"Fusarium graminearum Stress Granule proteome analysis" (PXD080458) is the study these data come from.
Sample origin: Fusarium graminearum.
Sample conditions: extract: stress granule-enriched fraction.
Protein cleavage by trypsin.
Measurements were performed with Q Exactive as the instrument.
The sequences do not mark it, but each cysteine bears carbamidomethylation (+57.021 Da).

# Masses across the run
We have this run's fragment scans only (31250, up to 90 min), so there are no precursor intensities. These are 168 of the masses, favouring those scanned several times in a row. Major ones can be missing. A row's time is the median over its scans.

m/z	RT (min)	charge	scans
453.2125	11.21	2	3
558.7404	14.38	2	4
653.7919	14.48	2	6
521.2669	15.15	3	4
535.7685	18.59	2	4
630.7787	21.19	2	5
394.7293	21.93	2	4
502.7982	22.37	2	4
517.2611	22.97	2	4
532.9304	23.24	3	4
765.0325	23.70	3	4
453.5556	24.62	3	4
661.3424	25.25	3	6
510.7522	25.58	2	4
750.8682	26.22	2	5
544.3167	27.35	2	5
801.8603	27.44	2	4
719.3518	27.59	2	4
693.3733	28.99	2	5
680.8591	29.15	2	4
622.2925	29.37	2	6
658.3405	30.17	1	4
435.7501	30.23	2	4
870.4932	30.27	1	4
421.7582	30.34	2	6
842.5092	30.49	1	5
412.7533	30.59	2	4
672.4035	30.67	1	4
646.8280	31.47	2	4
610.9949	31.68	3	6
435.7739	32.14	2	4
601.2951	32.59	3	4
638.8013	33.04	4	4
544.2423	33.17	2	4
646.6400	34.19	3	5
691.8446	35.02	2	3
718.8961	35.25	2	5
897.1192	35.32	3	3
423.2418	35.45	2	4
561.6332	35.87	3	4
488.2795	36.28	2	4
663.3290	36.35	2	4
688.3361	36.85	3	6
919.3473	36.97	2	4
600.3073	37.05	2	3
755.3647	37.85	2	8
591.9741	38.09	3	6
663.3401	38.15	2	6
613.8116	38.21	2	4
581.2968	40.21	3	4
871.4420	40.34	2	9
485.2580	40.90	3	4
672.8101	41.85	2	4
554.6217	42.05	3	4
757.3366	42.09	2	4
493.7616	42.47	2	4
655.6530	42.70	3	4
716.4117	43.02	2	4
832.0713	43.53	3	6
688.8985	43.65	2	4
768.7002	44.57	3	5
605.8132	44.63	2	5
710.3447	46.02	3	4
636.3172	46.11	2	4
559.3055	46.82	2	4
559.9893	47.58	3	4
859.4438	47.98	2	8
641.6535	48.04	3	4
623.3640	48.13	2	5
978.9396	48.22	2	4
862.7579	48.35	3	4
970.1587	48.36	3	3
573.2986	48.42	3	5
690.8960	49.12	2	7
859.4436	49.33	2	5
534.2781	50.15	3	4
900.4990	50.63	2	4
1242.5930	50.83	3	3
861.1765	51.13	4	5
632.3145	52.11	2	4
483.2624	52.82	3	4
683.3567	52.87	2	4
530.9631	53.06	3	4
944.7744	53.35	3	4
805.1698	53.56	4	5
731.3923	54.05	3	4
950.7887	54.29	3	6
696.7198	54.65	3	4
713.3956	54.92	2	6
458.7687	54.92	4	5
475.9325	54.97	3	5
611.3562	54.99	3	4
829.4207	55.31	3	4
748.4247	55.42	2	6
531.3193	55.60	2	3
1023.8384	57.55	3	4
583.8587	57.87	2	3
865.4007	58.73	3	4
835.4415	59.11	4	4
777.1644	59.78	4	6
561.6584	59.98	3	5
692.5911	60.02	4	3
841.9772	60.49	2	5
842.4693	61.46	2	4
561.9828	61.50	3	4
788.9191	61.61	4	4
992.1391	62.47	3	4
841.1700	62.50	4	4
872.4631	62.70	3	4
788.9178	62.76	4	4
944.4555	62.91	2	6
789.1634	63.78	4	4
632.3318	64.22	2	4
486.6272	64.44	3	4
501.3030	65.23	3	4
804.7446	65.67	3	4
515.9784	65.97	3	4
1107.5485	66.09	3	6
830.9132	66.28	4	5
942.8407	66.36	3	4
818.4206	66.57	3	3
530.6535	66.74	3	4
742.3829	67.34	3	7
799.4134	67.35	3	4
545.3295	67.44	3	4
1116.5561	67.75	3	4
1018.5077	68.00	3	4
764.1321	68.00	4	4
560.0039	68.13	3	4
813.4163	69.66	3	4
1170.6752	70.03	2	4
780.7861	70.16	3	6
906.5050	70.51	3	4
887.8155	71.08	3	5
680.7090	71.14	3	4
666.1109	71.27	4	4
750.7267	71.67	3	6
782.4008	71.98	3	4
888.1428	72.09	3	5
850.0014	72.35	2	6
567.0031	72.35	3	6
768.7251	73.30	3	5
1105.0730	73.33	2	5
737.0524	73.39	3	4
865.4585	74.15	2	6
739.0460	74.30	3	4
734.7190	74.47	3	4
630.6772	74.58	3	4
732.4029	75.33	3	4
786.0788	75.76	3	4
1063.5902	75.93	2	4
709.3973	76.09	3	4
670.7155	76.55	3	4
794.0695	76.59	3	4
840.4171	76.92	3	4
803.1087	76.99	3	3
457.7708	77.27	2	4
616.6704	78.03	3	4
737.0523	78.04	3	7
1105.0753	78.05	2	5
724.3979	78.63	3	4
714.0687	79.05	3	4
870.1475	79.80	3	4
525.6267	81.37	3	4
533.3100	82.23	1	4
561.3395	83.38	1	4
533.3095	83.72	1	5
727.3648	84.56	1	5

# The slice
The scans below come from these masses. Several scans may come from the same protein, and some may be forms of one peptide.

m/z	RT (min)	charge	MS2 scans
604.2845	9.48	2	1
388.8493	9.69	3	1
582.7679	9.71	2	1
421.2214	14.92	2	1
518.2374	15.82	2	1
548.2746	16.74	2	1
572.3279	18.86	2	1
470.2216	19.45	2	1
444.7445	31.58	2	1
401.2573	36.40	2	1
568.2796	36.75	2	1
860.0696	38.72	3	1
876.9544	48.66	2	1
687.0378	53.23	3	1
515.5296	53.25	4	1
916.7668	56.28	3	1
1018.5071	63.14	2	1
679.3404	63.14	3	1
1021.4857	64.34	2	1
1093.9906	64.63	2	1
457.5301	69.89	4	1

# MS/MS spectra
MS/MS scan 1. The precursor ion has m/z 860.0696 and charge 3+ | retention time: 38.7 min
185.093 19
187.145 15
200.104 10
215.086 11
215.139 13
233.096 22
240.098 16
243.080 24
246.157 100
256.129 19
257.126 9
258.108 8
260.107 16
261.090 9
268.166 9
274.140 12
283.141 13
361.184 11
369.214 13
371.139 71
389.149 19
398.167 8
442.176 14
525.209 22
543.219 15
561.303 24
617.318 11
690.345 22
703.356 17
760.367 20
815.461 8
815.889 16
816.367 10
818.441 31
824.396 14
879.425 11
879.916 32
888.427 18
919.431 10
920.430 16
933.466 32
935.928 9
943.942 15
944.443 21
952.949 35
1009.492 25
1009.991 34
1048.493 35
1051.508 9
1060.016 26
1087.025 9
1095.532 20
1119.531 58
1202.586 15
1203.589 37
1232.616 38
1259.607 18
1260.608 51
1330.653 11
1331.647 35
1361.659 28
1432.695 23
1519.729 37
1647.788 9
Assignment: EMQATLEQQSAELADDKESIDAR (prob. 99%)
Protein: RRM domain-containing protein (FUG_LOCUS35018, A0A2H3FVX0, Gibberella zeae)
Fragment ions:
187.145  internal-TL-CO
200.104  internal-QA
215.139  internal-TL
233.096  a2
240.098  internal-EQ-H2O
243.080  b2-H2O
246.157  y2
257.126  internal-QQ
258.108  internal-EQ
260.107  internal-MQ
261.090  b2
361.184  y3
371.139  b3-H2O
389.149  b3
442.176  b4-H2O
561.303  y5
690.345  y6
760.367  y14 2+
815.889  y15-NH3 2+
818.441  y7
824.396  y15 2+
879.425  y16-H2O 2+
879.916  y16-NH3 2+
888.427  y16 2+
933.466  y8
935.928  b17-H2O 2+
943.942  y17-H2O 2+
944.443  y17-NH3 2+
952.949  y17 2+
1009.492  y18 2+
1009.991  y18 2+ 13C
1048.493  y9
1051.508  y19-NH3 2+
1060.016  y19 2+
1087.025  y20-NH3 2+
1095.532  y20 2+
1119.531  y10
1232.616  y11
1361.659  y12
1432.695  y13
1519.729  y14
1647.788  y15
Likely co-fragmented peptide: TATIAGPSVTDSPGTWR (2+, m/z 858.94): b3 274.140, y6 703.356, y8 919.431, y11 1202.586, y12 1259.607

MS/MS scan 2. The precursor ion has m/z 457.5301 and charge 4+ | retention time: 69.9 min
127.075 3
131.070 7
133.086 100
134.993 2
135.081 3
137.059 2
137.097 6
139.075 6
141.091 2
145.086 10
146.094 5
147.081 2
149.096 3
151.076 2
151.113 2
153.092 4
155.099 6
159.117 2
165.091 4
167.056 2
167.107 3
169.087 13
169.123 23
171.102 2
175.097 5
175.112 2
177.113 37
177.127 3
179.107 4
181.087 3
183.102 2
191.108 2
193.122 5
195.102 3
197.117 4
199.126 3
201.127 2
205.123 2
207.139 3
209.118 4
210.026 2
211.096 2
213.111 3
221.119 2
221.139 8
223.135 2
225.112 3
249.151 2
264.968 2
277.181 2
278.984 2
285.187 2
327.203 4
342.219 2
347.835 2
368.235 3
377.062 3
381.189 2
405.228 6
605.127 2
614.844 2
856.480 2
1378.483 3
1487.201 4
Assignment: no confident match

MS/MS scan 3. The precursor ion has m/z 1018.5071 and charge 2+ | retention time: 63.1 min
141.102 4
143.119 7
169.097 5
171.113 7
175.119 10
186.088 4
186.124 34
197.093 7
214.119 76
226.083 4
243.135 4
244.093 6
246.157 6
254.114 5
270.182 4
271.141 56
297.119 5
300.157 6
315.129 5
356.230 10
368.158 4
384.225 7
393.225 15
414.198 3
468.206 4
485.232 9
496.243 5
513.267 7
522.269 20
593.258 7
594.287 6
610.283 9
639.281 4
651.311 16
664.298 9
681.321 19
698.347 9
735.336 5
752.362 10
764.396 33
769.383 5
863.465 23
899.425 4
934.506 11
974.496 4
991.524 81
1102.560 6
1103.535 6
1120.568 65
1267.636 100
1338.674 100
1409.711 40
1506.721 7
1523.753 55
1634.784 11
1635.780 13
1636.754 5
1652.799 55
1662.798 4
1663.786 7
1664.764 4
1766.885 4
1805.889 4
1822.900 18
Assignment: NVGIENAAFEGAVLEEFAR (prob. 99%)
Protein: Putative lipoate-protein ligase A (FG01642.1, I1RDE6, Gibberella zeae)
Fragment ions:
143.119  internal-GI-CO
171.113  internal-GI
175.119  y1
186.088  internal-NA
186.124  a2
197.093  b2-NH3
214.119  b2
226.083  internal-EN-H2O
243.135  internal-IE
244.093  internal-EN
246.157  y2
254.114  b3-NH3
270.182  internal-VGI
271.141  b3
297.119  internal-ENA-H2O
300.157  internal-GIE
315.129  internal-ENA
356.230  a4
384.225  b4
393.225  y3
414.198  internal-GIEN
496.243  b5-NH3
513.267  b5
522.269  y4
610.283  b6-NH3
651.311  y5
681.321  b7-NH3
698.347  b7
752.362  b8-NH3
764.396  y6
769.383  b8
863.465  y7
899.425  b9-NH3
934.506  y8
974.496  y9-NH3
991.524  y9
1102.560  y10-H2O
1103.535  y10-NH3
1120.568  y10
1267.636  y11
1338.674  y12
1409.711  y13
1506.721  y14-NH3
1523.753  y14
1634.784  y15-H2O
1635.780  y15-NH3
1652.799  y15
1805.889  y17-NH3
1822.900  y17

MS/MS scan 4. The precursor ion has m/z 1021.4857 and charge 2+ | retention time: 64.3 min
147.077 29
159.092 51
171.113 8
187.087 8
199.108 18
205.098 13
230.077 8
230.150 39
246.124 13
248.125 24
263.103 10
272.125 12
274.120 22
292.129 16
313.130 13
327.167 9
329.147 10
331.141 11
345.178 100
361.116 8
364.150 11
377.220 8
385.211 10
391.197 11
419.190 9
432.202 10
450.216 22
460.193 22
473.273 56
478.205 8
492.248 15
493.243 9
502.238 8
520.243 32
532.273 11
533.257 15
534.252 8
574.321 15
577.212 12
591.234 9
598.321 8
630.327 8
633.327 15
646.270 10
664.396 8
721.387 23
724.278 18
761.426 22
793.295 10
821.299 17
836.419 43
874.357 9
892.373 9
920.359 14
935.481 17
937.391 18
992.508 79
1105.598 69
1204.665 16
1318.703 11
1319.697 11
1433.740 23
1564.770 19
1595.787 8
Assignment: FGSWMDNVLGVDFTKPTQ (prob. 99%)
Protein: Putative lipoate-protein ligase A (FG01642.1, I1RDE6, Gibberella zeae)
Fragment ions:
147.077  y1
159.092  Imm-W
171.113  internal-LG
187.087  b2-H2O
199.108  internal-PT
205.098  b2
230.077  internal-DN
230.150  internal-TK
248.125  y2
263.103  internal-DF
272.125  internal-GVD
274.120  b3-H2O
292.129  b3
313.130  internal-GSW-H2O
327.167  y3-H2O
329.147  internal-DNV
331.141  internal-GSW
345.178  y3
361.116  internal-MDN
364.150  internal-DFT
377.220  internal-FTK
385.211  internal-LGVD
419.190  internal-GVDF
450.216  a4
473.273  y4
478.205  b4
492.248  internal-DFTK
574.321  y5
591.234  b5-H2O
721.387  y6
724.278  b6
821.299  b7-NH3
836.419  y7
920.359  b8-NH3
935.481  y8
937.391  b8
992.508  y9
1105.598  y10
1204.665  y11
1318.703  y12
1319.697  y12 13C
1433.740  y13
1564.770  y14

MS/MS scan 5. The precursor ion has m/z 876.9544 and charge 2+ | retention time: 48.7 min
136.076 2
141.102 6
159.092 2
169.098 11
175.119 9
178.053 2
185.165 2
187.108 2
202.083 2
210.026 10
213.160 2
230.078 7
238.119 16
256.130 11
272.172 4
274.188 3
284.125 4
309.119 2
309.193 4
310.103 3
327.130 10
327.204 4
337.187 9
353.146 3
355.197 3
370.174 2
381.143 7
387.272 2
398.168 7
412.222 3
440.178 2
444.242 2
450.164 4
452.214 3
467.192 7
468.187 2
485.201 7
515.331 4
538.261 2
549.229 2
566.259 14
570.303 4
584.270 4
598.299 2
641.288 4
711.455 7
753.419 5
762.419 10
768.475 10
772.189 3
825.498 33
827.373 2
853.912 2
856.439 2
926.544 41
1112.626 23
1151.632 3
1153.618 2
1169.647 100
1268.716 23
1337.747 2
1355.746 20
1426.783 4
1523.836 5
Assignment: NDPASVGWTGGPVQLVR (prob. 99%)
Protein: Putative lipoate-protein ligase A (FG01642.1, I1RDE6, Gibberella zeae)
Fragment ions:
141.102  internal-PA-CO
159.092  Imm-W
169.098  internal-PA
175.119  y1
185.165  internal-LV-CO
187.108  internal-SV
202.083  a2
213.160  internal-LV
230.078  b2
238.119  internal-PAS-H2O
256.130  internal-PAS
274.188  y2
284.125  internal-DPA
309.119  b3-H2O
310.103  b3-NH3
327.130  b3
355.197  internal-PASV
370.174  a4
381.143  b4-NH3
387.272  y3
398.168  b4
412.222  internal-PASVG
467.192  b5-H2O
485.201  b5
515.331  y4
566.259  b6-H2O
584.270  b6
598.299  internal-PASVGW
641.288  b7
711.455  y6
753.419  y15-H2O 2+
762.419  y15 2+
768.475  y7
825.498  y8
827.373  b8
926.544  y9
1112.626  y10
1151.632  y11-H2O
1169.647  y11
1268.716  y12
1337.747  y13-H2O
1355.746  y13
1426.783  y14
1523.836  y15

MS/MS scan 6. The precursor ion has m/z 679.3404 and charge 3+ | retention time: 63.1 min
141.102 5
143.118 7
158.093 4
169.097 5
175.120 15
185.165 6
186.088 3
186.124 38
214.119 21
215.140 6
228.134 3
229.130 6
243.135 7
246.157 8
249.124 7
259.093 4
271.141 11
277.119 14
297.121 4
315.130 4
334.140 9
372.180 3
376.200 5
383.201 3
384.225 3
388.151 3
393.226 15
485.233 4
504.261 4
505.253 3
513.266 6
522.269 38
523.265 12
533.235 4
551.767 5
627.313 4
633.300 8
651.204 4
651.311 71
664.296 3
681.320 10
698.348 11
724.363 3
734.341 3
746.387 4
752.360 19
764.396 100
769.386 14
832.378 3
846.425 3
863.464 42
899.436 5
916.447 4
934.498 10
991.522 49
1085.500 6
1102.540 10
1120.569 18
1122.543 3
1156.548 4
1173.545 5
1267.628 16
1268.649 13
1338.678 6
Same neutral mass as scan 3, in a different charge state and at about the same time. The peaks in common include scan 3's y5, y6, y7, y8, y9, y10, y11 and y12.
Assignment: NVGIENAAFEGAVLEEFAR (prob. 99%)
Protein: Putative lipoate-protein ligase A (FG01642.1, I1RDE6, Gibberella zeae)
Fragment ions:
158.093  y1-NH3
175.120  y1
186.088  internal-NA
186.124  a2
214.119  b2
215.140  internal-IE-CO
228.134  internal-GAV
229.130  y2-NH3
243.135  internal-IE
246.157  y2
249.124  internal-FE-CO
259.093  internal-EE
271.141  b3
277.119  internal-FE
297.121  internal-ENA-H2O
315.130  internal-ENA
334.140  internal-FEG
372.180  internal-LEE
376.200  y3-NH3
384.225  b4
393.226  y3
504.261  y4-H2O
513.266  b5
522.269  y4
627.313  b6
633.300  y5-H2O
651.311  y5
681.320  b7-NH3
698.348  b7
746.387  y6-H2O
752.360  b8-NH3
764.396  y6
769.386  b8
863.464  y7
899.436  b9-NH3
916.447  b9
934.498  y8
991.522  y9
1085.500  b11-NH3
1120.569  y10
1173.545  b12
1267.628  y11
1338.678  y12

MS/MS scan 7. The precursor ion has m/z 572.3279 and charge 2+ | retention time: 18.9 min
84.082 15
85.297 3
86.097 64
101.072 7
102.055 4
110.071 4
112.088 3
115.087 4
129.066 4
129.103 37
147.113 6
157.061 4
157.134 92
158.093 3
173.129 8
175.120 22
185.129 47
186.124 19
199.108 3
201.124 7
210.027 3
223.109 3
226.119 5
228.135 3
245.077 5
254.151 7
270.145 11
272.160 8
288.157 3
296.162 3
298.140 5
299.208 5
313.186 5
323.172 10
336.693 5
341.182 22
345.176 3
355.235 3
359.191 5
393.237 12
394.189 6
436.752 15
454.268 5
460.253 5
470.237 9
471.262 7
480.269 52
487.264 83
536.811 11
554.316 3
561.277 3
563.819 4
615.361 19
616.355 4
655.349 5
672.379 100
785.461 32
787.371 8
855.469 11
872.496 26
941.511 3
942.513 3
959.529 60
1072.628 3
Assignment: ALSSLGKPNTR (prob. 99%)
Protein: Putative lipoate-protein ligase A (FG01642.1, I1RDE6, Gibberella zeae)
Fragment ions:
84.082  Imm-K-NH3
86.097  Imm-L/I
112.088  Imm-R-NH3
157.134  a2
158.093  y1-NH3
173.129  internal-LS-CO
175.120  y1
185.129  b2
186.124  internal-GK
201.124  internal-LS
254.151  b3-H2O
270.145  internal-LSS-H2O
272.160  b3
288.157  internal-LSS
299.208  internal-LGK
336.693  y6 2+
341.182  b4-H2O
345.176  internal-SSLG
359.191  b4
393.237  y7 2+
436.752  y8 2+
454.268  b5-H2O
470.237  y4-NH3
471.262  y9-H2O 2+
480.269  y9 2+
487.264  y4
536.811  y10 2+
563.819  prec-NH3 2+
615.361  y5
655.349  y6-NH3
672.379  y6
785.461  y7
855.469  y8-NH3
872.496  y8
941.511  y9-H2O
942.513  y9-H2O 13C
959.529  y9

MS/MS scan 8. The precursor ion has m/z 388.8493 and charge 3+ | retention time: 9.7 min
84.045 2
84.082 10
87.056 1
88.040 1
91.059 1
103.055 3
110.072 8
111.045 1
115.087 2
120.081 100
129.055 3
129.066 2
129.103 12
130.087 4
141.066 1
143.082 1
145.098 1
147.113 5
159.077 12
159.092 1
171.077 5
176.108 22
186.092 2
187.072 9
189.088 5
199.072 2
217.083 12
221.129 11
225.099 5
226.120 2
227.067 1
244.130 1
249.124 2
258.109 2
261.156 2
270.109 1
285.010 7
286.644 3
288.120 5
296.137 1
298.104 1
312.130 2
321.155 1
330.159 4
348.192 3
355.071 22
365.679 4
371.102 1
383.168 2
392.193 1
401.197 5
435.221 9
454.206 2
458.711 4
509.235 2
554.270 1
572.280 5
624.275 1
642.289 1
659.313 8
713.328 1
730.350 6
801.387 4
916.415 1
Assignment: FTDAASHSSNK (prob. 99%)
Protein: Putative lipoate-protein ligase A (FG01642.1, I1RDE6, Gibberella zeae)
Fragment ions:
84.082  Imm-K-NH3
87.056  Imm-N
88.040  Imm-D
110.072  Imm-H
115.087  internal-AA-CO
120.081  Imm-F
129.103  y1-H2O
130.087  y1-NH3
141.066  internal-AS-H2O
143.082  internal-AA
147.113  y1
159.077  internal-AS
187.072  internal-DA
189.088  internal-TD-CO
199.072  internal-TD-H2O
217.083  internal-TD
221.129  a2
225.099  internal-SH
244.130  y2-NH3
249.124  b2
258.109  internal-DAA
261.156  y2
270.109  internal-TDA-H2O
286.644  y5 2+
288.120  internal-TDA
296.137  internal-ASH
312.130  internal-SHS
321.155  y6-H2O 2+
330.159  y6 2+
348.192  y3
365.679  y7 2+
383.168  internal-ASHS
392.193  y8-H2O 2+
401.197  y8 2+
435.221  y4
458.711  y9 2+
509.235  y10 2+
554.270  y5-H2O
572.280  y5
642.289  y6-NH3
659.313  y6
713.328  y7-NH3
730.350  y7
801.387  y8
916.415  y9

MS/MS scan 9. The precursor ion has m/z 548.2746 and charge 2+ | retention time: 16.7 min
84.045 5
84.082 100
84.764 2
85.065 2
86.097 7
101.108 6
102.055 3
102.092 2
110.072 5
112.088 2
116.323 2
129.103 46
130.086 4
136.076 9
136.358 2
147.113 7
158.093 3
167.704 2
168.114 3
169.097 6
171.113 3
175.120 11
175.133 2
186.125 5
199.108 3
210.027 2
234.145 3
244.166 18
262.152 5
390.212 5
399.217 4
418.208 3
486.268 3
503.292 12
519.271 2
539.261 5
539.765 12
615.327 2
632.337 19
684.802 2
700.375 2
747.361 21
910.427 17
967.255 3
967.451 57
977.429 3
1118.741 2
Assignment: KGYDELQSR (prob. 99%)
Protein: Putative lipoate-protein ligase A (FG01642.1, I1RDE6, Gibberella zeae)
Fragment ions:
84.045  Imm-E-H2O
84.082  Imm-K-NH3
86.097  Imm-L/I
101.108  a1
102.055  Imm-E
112.088  Imm-R-NH3
136.076  Imm-Y
158.093  y1-NH3
168.114  b2-H2O
169.097  b2-NH3
175.120  y1
186.125  b2
262.152  y2
390.212  y3
486.268  y4-NH3
503.292  y4
539.765  prec-NH3 2+
632.337  y5
747.361  y6
910.427  y7
967.451  y8

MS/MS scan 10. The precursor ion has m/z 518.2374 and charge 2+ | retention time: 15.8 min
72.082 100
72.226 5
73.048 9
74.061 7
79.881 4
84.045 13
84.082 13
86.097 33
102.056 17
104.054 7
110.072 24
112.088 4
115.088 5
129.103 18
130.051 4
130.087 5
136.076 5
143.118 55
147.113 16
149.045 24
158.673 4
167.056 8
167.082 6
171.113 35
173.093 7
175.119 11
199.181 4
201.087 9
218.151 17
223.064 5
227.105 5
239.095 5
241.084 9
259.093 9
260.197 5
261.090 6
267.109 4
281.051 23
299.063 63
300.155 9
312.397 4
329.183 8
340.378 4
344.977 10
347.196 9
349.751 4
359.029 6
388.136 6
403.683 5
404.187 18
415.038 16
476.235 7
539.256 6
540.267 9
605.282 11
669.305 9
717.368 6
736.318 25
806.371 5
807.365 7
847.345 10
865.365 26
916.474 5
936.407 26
Assignment: VAEMEEEAK (prob. 99%)
Protein: RRM domain-containing protein (FUG_LOCUS35018, A0A2H3FVX0, Gibberella zeae)
Fragment ions:
72.082  Imm-V
84.045  Imm-E-H2O
84.082  Imm-K-NH3
102.056  Imm-E
104.054  Imm-M
129.103  y1-H2O
130.087  y1-NH3
143.118  a2
147.113  y1
171.113  b2
173.093  internal-AE-CO
201.087  internal-AE
218.151  y2
241.084  internal-EE-H2O
259.093  internal-EE
261.090  internal-EM
300.155  b3
329.183  y3-H2O
347.196  y3
388.136  internal-EEE
476.235  y4
605.282  y5
736.318  y6
847.345  y7-H2O
865.365  y7
936.407  y8

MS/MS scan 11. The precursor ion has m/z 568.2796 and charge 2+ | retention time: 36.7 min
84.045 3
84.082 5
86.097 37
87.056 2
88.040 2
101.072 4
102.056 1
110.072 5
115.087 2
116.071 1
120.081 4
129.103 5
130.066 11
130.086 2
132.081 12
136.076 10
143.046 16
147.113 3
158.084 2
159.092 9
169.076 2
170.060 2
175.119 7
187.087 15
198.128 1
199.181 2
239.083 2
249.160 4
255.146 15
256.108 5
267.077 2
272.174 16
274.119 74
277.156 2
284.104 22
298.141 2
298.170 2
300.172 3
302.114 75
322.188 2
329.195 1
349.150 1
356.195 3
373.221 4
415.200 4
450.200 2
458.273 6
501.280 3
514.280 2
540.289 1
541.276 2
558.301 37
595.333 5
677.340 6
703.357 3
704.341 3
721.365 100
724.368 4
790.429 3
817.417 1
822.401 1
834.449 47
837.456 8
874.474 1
Assignment: DWIYGQTPR (prob. 99%)
Protein: Putative lipoate-protein ligase A (FG01642.1, I1RDE6, Gibberella zeae)
Fragment ions:
84.045  Imm-Q-NH3
86.097  Imm-L/I
88.040  a1
101.072  Imm-Q
136.076  Imm-Y
159.092  Imm-W
175.119  y1
249.160  internal-IY-CO
255.146  y2-NH3
272.174  y2
274.119  a2
277.156  internal-IY
284.104  b2-H2O
300.172  internal-WI
302.114  b2
349.150  internal-YGQ
356.195  y3-NH3
373.221  y3
415.200  b3
450.200  internal-YGQT
501.280  y4
540.289  y5-H2O
541.276  y5-NH3
558.301  y5
703.357  y6-H2O
704.341  y6-NH3
721.365  y6
817.417  y7-NH3
834.449  y7

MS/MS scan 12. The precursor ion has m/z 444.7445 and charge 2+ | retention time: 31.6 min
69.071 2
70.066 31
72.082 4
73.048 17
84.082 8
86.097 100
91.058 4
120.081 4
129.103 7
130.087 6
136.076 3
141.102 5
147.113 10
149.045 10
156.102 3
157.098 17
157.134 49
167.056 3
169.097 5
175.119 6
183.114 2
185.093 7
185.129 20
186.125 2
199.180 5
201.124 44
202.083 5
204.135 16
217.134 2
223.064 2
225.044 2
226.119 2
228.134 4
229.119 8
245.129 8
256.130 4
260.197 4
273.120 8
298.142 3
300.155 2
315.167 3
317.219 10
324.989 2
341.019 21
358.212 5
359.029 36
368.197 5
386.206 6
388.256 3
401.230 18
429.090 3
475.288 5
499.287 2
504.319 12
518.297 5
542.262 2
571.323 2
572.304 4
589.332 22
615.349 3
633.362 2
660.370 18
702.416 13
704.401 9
Assignment: SPAEPFIK (prob. 90%)
Protein: Putative lipoate-protein ligase A (FG01642.1, I1RDE6, Gibberella zeae)
Fragment ions:
70.066  Imm-P
84.082  Imm-K-NH3
86.097  Imm-L/I
120.081  Imm-F
129.103  y1-H2O
130.087  y1-NH3
147.113  y1
157.098  a2
185.093  b2
228.134  a3
256.130  b3
260.197  y2
298.142  internal-PAE
358.212  internal-PFI
401.230  y7 2+
504.319  y4
542.262  internal-PAEPF
615.349  y5-H2O
633.362  y5
704.401  y6
Likely co-fragmented peptide: ALINSAIGK (2+, m/z 443.77): b2 185.129, y2 204.135, y3 317.219, y4 388.256, y5 475.288, b5 499.287, y6 589.332, y7 702.416

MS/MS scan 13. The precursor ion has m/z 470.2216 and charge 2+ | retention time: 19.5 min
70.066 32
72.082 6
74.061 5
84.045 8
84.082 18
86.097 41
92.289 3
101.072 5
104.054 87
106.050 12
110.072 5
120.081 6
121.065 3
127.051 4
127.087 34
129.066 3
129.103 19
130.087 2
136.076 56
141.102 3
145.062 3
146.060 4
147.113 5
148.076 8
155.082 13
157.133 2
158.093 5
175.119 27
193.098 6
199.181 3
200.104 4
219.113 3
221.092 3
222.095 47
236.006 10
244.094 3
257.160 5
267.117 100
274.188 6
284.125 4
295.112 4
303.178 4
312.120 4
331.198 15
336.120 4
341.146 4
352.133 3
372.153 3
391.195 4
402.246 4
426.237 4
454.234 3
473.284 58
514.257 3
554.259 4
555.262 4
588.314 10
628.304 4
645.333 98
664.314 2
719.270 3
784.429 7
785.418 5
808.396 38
Assignment: MYGDAQVR (prob. 99%)
Protein: Putative lipoate-protein ligase A (FG01642.1, I1RDE6, Gibberella zeae)
Fragment ions:
72.082  Imm-V
84.045  Imm-Q-NH3
101.072  Imm-Q
104.054  Imm-M
136.076  Imm-Y
158.093  y1-NH3
175.119  y1
193.098  internal-YG-CO
200.104  internal-AQ
221.092  internal-YG
244.094  internal-GDA
257.160  y2-NH3
267.117  a2
274.188  y2
295.112  b2
336.120  internal-YGD
352.133  b3
372.153  internal-GDAQ
402.246  y3
473.284  y4
588.314  y5
628.304  y6-NH3
645.333  y6
808.396  y7

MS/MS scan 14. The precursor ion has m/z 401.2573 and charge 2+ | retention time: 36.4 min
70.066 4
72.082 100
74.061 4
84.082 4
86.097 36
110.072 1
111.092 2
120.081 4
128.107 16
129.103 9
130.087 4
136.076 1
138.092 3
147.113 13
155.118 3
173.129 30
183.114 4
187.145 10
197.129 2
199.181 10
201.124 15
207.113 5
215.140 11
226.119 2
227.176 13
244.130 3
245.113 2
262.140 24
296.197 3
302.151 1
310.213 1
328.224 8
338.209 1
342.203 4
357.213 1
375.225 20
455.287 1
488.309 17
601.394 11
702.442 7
Assignment: VTILLDK (prob. 98%)
Protein: RRM domain-containing protein (FUG_LOCUS35018, A0A2H3FVX0, Gibberella zeae)
Fragment ions:
72.082  Imm-V
74.061  Imm-T
84.082  Imm-K-NH3
86.097  Imm-L/I
129.103  y1-H2O
130.087  y1-NH3
147.113  y1
173.129  a2
183.114  b2-H2O
187.145  internal-TI-CO
197.129  internal-TI-H2O
199.181  internal-IL-CO
201.124  b2
215.140  internal-TI
227.176  internal-IL
244.130  y2-H2O
245.113  y2-NH3
262.140  y2
296.197  b3-H2O
310.213  internal-TIL-H2O
328.224  internal-TIL
342.203  internal-LLD
357.213  y3-H2O
375.225  y3
455.287  internal-ILLD
488.309  y4
601.394  y5
702.442  y6

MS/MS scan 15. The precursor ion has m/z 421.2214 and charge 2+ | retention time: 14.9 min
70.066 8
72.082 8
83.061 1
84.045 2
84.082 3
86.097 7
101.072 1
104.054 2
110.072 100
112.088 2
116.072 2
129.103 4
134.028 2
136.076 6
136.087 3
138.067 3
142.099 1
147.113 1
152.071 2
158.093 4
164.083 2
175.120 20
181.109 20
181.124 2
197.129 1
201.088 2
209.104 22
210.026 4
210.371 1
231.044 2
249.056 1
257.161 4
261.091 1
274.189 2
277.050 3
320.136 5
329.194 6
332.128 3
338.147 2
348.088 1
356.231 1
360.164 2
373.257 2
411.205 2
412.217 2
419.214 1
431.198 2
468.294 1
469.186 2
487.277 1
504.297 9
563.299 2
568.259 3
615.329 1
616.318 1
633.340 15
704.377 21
Assignment: HAEMVVR (prob. 99%)
Protein: Putative lipoate-protein ligase A (FG01642.1, I1RDE6, Gibberella zeae)
Fragment ions:
72.082  Imm-V
84.045  Imm-E-H2O
104.054  Imm-M
110.072  Imm-H
112.088  Imm-R-NH3
158.093  y1-NH3
175.120  y1
181.109  a2
201.088  internal-AE
209.104  b2
257.161  y2-NH3
261.091  internal-EM
274.189  y2
320.136  b3-H2O
332.128  internal-AEM
338.147  b3
356.231  y3-NH3
373.257  y3
412.217  prec-H2O 2+
431.198  internal-AEMV
469.186  b4
504.297  y4
568.259  b5
615.329  y5-H2O
616.318  y5-NH3
633.340  y5
704.377  y6

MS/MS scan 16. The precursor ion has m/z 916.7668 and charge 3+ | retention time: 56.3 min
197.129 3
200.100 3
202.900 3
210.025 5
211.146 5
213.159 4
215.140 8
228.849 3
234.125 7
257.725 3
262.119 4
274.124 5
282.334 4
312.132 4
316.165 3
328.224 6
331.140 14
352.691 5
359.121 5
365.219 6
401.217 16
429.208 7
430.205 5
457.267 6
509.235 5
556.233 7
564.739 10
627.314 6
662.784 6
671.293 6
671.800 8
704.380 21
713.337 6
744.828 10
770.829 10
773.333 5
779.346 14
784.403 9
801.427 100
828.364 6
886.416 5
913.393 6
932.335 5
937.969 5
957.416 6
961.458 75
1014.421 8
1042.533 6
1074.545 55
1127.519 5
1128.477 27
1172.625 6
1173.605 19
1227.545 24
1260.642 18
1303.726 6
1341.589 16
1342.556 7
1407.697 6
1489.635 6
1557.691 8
Assignment: SGGGAVFHDEGNVNFSVICPPAVFDR (prob. 99%)
Protein: Putative lipoate-protein ligase A (FG01642.1, I1RDE6, Gibberella zeae)
Fragment ions:
213.159  internal-VI
234.125  internal-NF-CO
262.119  internal-NF
274.124  internal-IC
312.132  b5-H2O
352.691  y6 2+
365.219  internal-PPAV
401.217  y7 2+
429.208  b6
556.233  b12-NH3 2+
564.739  b12 2+
627.314  internal-PPAVFD
662.784  b14-NH3 2+
671.293  b14 2+
671.800  b14 2+ 13C
704.380  y6
713.337  b8
744.828  b15 2+
779.346  b16-H2O 2+
784.403  y7-NH3
801.427  y7
828.364  b9
957.416  b10
961.458  y8
1014.421  b11
1074.545  y9
1128.477  b12
1173.605  y10
1227.545  b13
1260.642  y11
1341.589  b14
1407.697  y12
1557.691  b16-H2O

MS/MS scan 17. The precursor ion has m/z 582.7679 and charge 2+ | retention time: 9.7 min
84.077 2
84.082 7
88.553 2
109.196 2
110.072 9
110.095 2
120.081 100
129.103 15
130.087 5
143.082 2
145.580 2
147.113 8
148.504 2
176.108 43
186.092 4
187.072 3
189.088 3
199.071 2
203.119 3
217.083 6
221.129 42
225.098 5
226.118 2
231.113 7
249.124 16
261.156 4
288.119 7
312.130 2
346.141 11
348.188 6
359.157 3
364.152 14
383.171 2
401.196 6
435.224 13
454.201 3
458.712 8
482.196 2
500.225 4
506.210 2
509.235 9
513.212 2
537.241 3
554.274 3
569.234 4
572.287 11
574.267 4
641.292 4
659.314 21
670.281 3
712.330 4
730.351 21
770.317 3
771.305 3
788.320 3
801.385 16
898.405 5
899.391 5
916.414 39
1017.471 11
Same neutral mass as scan 8, in a different charge state and at about the same time. Recurring here: that scan's y5, y6, y7, y8, y8 2+, y9, y9 2+ and y10 2+.
Assignment: FTDAASHSSNK (prob. 99%)
Protein: Putative lipoate-protein ligase A (FG01642.1, I1RDE6, Gibberella zeae)
Fragment ions:
84.082  Imm-K-NH3
110.072  Imm-H
120.081  Imm-F
129.103  y1-H2O
130.087  y1-NH3
143.082  internal-AA
147.113  y1
187.072  internal-DA
189.088  internal-TD-CO
199.071  internal-TD-H2O
217.083  internal-TD
221.129  a2
225.098  internal-SH
231.113  b2-H2O
249.124  b2
261.156  y2
288.119  internal-TDA
312.130  internal-SHS
346.141  b3-H2O
348.188  y3
359.157  internal-TDAA
364.152  b3
383.171  internal-ASHS
401.196  y8 2+
435.224  y4
458.712  y9 2+
500.225  y10-H2O 2+
509.235  y10 2+
554.274  y5-H2O
572.287  y5
659.314  y6
712.330  y7-H2O
730.351  y7
801.385  y8
898.405  y9-H2O
899.391  y9-NH3
916.414  y9
1017.471  y10

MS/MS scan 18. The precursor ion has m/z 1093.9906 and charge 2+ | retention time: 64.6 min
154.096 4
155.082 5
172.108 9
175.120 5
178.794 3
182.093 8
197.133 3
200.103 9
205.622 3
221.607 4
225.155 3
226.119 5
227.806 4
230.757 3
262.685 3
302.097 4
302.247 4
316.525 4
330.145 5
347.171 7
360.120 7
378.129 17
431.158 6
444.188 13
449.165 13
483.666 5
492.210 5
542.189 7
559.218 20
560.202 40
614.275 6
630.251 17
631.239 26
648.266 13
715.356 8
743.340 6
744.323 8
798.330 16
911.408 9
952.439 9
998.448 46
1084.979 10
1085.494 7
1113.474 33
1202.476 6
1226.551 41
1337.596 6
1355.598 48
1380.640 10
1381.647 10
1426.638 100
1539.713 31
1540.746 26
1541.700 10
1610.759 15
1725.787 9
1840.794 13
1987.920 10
Assignment: unknown

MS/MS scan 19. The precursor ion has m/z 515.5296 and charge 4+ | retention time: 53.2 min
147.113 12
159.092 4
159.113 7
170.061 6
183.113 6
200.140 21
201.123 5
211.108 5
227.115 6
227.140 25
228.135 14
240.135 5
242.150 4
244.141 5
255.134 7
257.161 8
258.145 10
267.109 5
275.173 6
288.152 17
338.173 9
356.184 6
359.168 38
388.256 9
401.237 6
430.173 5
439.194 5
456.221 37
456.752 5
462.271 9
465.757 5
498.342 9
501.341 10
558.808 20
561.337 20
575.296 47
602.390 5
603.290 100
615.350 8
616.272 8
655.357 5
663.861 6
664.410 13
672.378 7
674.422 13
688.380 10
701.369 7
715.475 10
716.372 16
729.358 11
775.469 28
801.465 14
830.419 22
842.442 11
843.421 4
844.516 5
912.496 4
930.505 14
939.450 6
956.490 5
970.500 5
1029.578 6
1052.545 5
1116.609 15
Assignment: SRDPFLNLSVEHYLLQK (prob. 99%)
Protein: Putative lipoate-protein ligase A (FG01642.1, I1RDE6, Gibberella zeae)
Fragment ions:
147.113  y1
183.113  internal-LS-H2O
200.140  internal-LN-CO
201.123  internal-LS
227.115  b2-NH3
228.135  internal-LN
242.150  internal-LQ
244.141  b2
257.161  y2-H2O
258.145  y2-NH3
267.109  internal-EH
275.173  y2
359.168  b3
388.256  y3
401.237  y6 2+
430.173  internal-EHY
439.194  b4-NH3
456.221  b4
456.752  y7-H2O 2+
465.757  y7 2+
501.341  y4
558.808  y9 2+
575.296  a5
603.290  b5
615.350  y10 2+
663.861  y11-NH3 2+
664.410  y5
672.378  y11 2+
688.380  a6
716.372  b6
801.465  y6
830.419  b7
912.496  y7-H2O
930.505  y7
1029.578  y8
1116.609  y9

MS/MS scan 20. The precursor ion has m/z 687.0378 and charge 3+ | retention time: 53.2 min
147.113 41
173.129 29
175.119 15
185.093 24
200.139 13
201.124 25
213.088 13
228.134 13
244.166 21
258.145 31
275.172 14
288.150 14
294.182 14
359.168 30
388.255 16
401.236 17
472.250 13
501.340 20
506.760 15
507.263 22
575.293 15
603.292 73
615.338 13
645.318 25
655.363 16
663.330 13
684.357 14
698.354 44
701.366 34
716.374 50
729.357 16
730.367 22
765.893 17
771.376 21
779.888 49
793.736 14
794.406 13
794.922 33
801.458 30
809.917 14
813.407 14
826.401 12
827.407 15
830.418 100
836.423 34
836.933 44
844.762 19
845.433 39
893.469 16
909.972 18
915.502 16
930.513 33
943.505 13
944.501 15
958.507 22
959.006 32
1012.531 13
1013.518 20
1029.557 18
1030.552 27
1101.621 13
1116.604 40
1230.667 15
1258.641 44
The same neutral mass as scan 19, at another charge and at about the same time. The peaks in common include that scan's y1, y2, y3, y4, y6, y6 2+, y7 and y9.
Assignment: SRDPFLNLSVEHYLLQK (prob. 99%)
Protein: Putative lipoate-protein ligase A (FG01642.1, I1RDE6, Gibberella zeae)
Fragment ions:
147.113  y1
173.129  internal-LS-CO
185.093  internal-DP-CO
200.139  internal-LN-CO
201.124  internal-LS
213.088  internal-DP
228.134  internal-LN
258.145  y2-NH3
275.172  y2
359.168  b3
388.255  y3
401.236  y6 2+
472.250  b8 2+
501.340  y4
506.760  b9-H2O 2+
507.263  b9-NH3 2+
575.293  a5
603.292  b5
698.354  b12 2+
716.374  b6
771.376  b13-NH3 2+
779.888  b13 2+
801.458  y6
830.418  b7
836.423  b14 2+
915.502  a8
930.513  y7
943.505  b8
944.501  b8 13C
1012.531  b9-H2O
1013.518  b9-NH3
1116.604  y9
1258.641  b11

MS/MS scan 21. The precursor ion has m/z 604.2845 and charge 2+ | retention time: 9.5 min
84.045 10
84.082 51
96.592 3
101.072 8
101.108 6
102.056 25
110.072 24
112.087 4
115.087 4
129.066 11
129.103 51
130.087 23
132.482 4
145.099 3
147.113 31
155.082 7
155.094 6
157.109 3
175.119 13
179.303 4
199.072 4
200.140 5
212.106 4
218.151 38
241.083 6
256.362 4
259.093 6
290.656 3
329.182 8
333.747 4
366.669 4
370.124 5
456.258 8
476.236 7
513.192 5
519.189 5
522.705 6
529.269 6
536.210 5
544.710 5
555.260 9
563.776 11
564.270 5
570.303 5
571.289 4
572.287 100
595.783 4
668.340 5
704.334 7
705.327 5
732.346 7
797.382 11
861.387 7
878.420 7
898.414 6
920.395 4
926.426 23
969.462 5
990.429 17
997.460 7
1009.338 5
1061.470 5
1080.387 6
Compared with scan 10, this peptide measures about 172.09 Da heavier. The peaks in common include scan 10's y1, y2 and y4.
Assignment: RVAEM[Oxidation]EEEAK (prob. 99%)
Protein: RRM domain-containing protein (FUG_LOCUS35018, A0A2H3FVX0, Gibberella zeae)
Fragment ions:
84.045  Imm-E-H2O
84.082  Imm-K-NH3
101.108  Imm-K
102.056  Imm-E
112.087  Imm-R-NH3
129.103  y1-H2O
130.087  y1-NH3
147.113  y1
200.140  y2-H2O
218.151  y2
329.182  y3-H2O
366.669  b6 2+
456.258  b4
476.236  y4
572.287  prec-CH4SO 2+
595.783  prec-NH3 2+
668.340  b6-CH4SO
732.346  b6
797.382  b7-CH4SO
861.387  b7
926.426  b8-CH4SO
990.429  b8
997.460  b9-CH4SO
1061.470  b9

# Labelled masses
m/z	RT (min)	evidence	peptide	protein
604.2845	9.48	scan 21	RVAEM[Oxidation]EEEAK	RRM domain-containing protein (A0A2H3FVX0)
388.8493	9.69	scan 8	FTDAASHSSNK	Putative lipoate-protein ligase A (I1RDE6)
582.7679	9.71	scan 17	FTDAASHSSNK	Putative lipoate-protein ligase A (I1RDE6)
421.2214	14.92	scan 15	HAEMVVR	Putative lipoate-protein ligase A (I1RDE6)
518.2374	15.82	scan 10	VAEMEEEAK	RRM domain-containing protein (A0A2H3FVX0)
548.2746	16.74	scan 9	KGYDELQSR	Putative lipoate-protein ligase A (I1RDE6)
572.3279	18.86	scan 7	ALSSLGKPNTR	Putative lipoate-protein ligase A (I1RDE6)
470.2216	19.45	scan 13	MYGDAQVR	Putative lipoate-protein ligase A (I1RDE6)
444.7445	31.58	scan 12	SPAEPFIK	Putative lipoate-protein ligase A (I1RDE6)
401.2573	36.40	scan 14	VTILLDK	RRM domain-containing protein (A0A2H3FVX0)
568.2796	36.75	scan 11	DWIYGQTPR	Putative lipoate-protein ligase A (I1RDE6)
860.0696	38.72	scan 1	EMQATLEQQSAELADDKESIDAR	RRM domain-containing protein (A0A2H3FVX0)
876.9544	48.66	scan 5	NDPASVGWTGGPVQLVR	Putative lipoate-protein ligase A (I1RDE6)
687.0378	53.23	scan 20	SRDPFLNLSVEHYLLQK	Putative lipoate-protein ligase A (I1RDE6)
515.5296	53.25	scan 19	SRDPFLNLSVEHYLLQK	Putative lipoate-protein ligase A (I1RDE6)
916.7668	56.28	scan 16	SGGGAVFHDEGNVNFSVICPPAVFDR	Putative lipoate-protein ligase A (I1RDE6)
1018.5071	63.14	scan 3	NVGIENAAFEGAVLEEFAR	Putative lipoate-protein ligase A (I1RDE6)
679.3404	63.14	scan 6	NVGIENAAFEGAVLEEFAR	Putative lipoate-protein ligase A (I1RDE6)
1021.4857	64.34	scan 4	FGSWMDNVLGVDFTKPTQ	Putative lipoate-protein ligase A (I1RDE6)
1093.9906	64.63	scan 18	unlabelled	-
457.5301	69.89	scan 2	unlabelled	-

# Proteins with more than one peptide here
- Scans 1, 10, 14 and 21: 4 peptides of RRM domain-containing protein (FUG_LOCUS35018, A0A2H3FVX0, Gibberella zeae). These scans cover residues 49-58, 62-84 and 113-119 of its 208 residues.
- Scans 3, 4, 5, 6, 7, 8, 9, 11, 12, 13, 15, 16, 17, 19 and 20: 12 peptides of Putative lipoate-protein ligase A (FG01642.1, I1RDE6, Gibberella zeae). These scans cover residues 31-41, 49-65, 104-120, 123-148, 151-168, 223-230, 243-269, 284-301 and 382-399 of its 399 residues.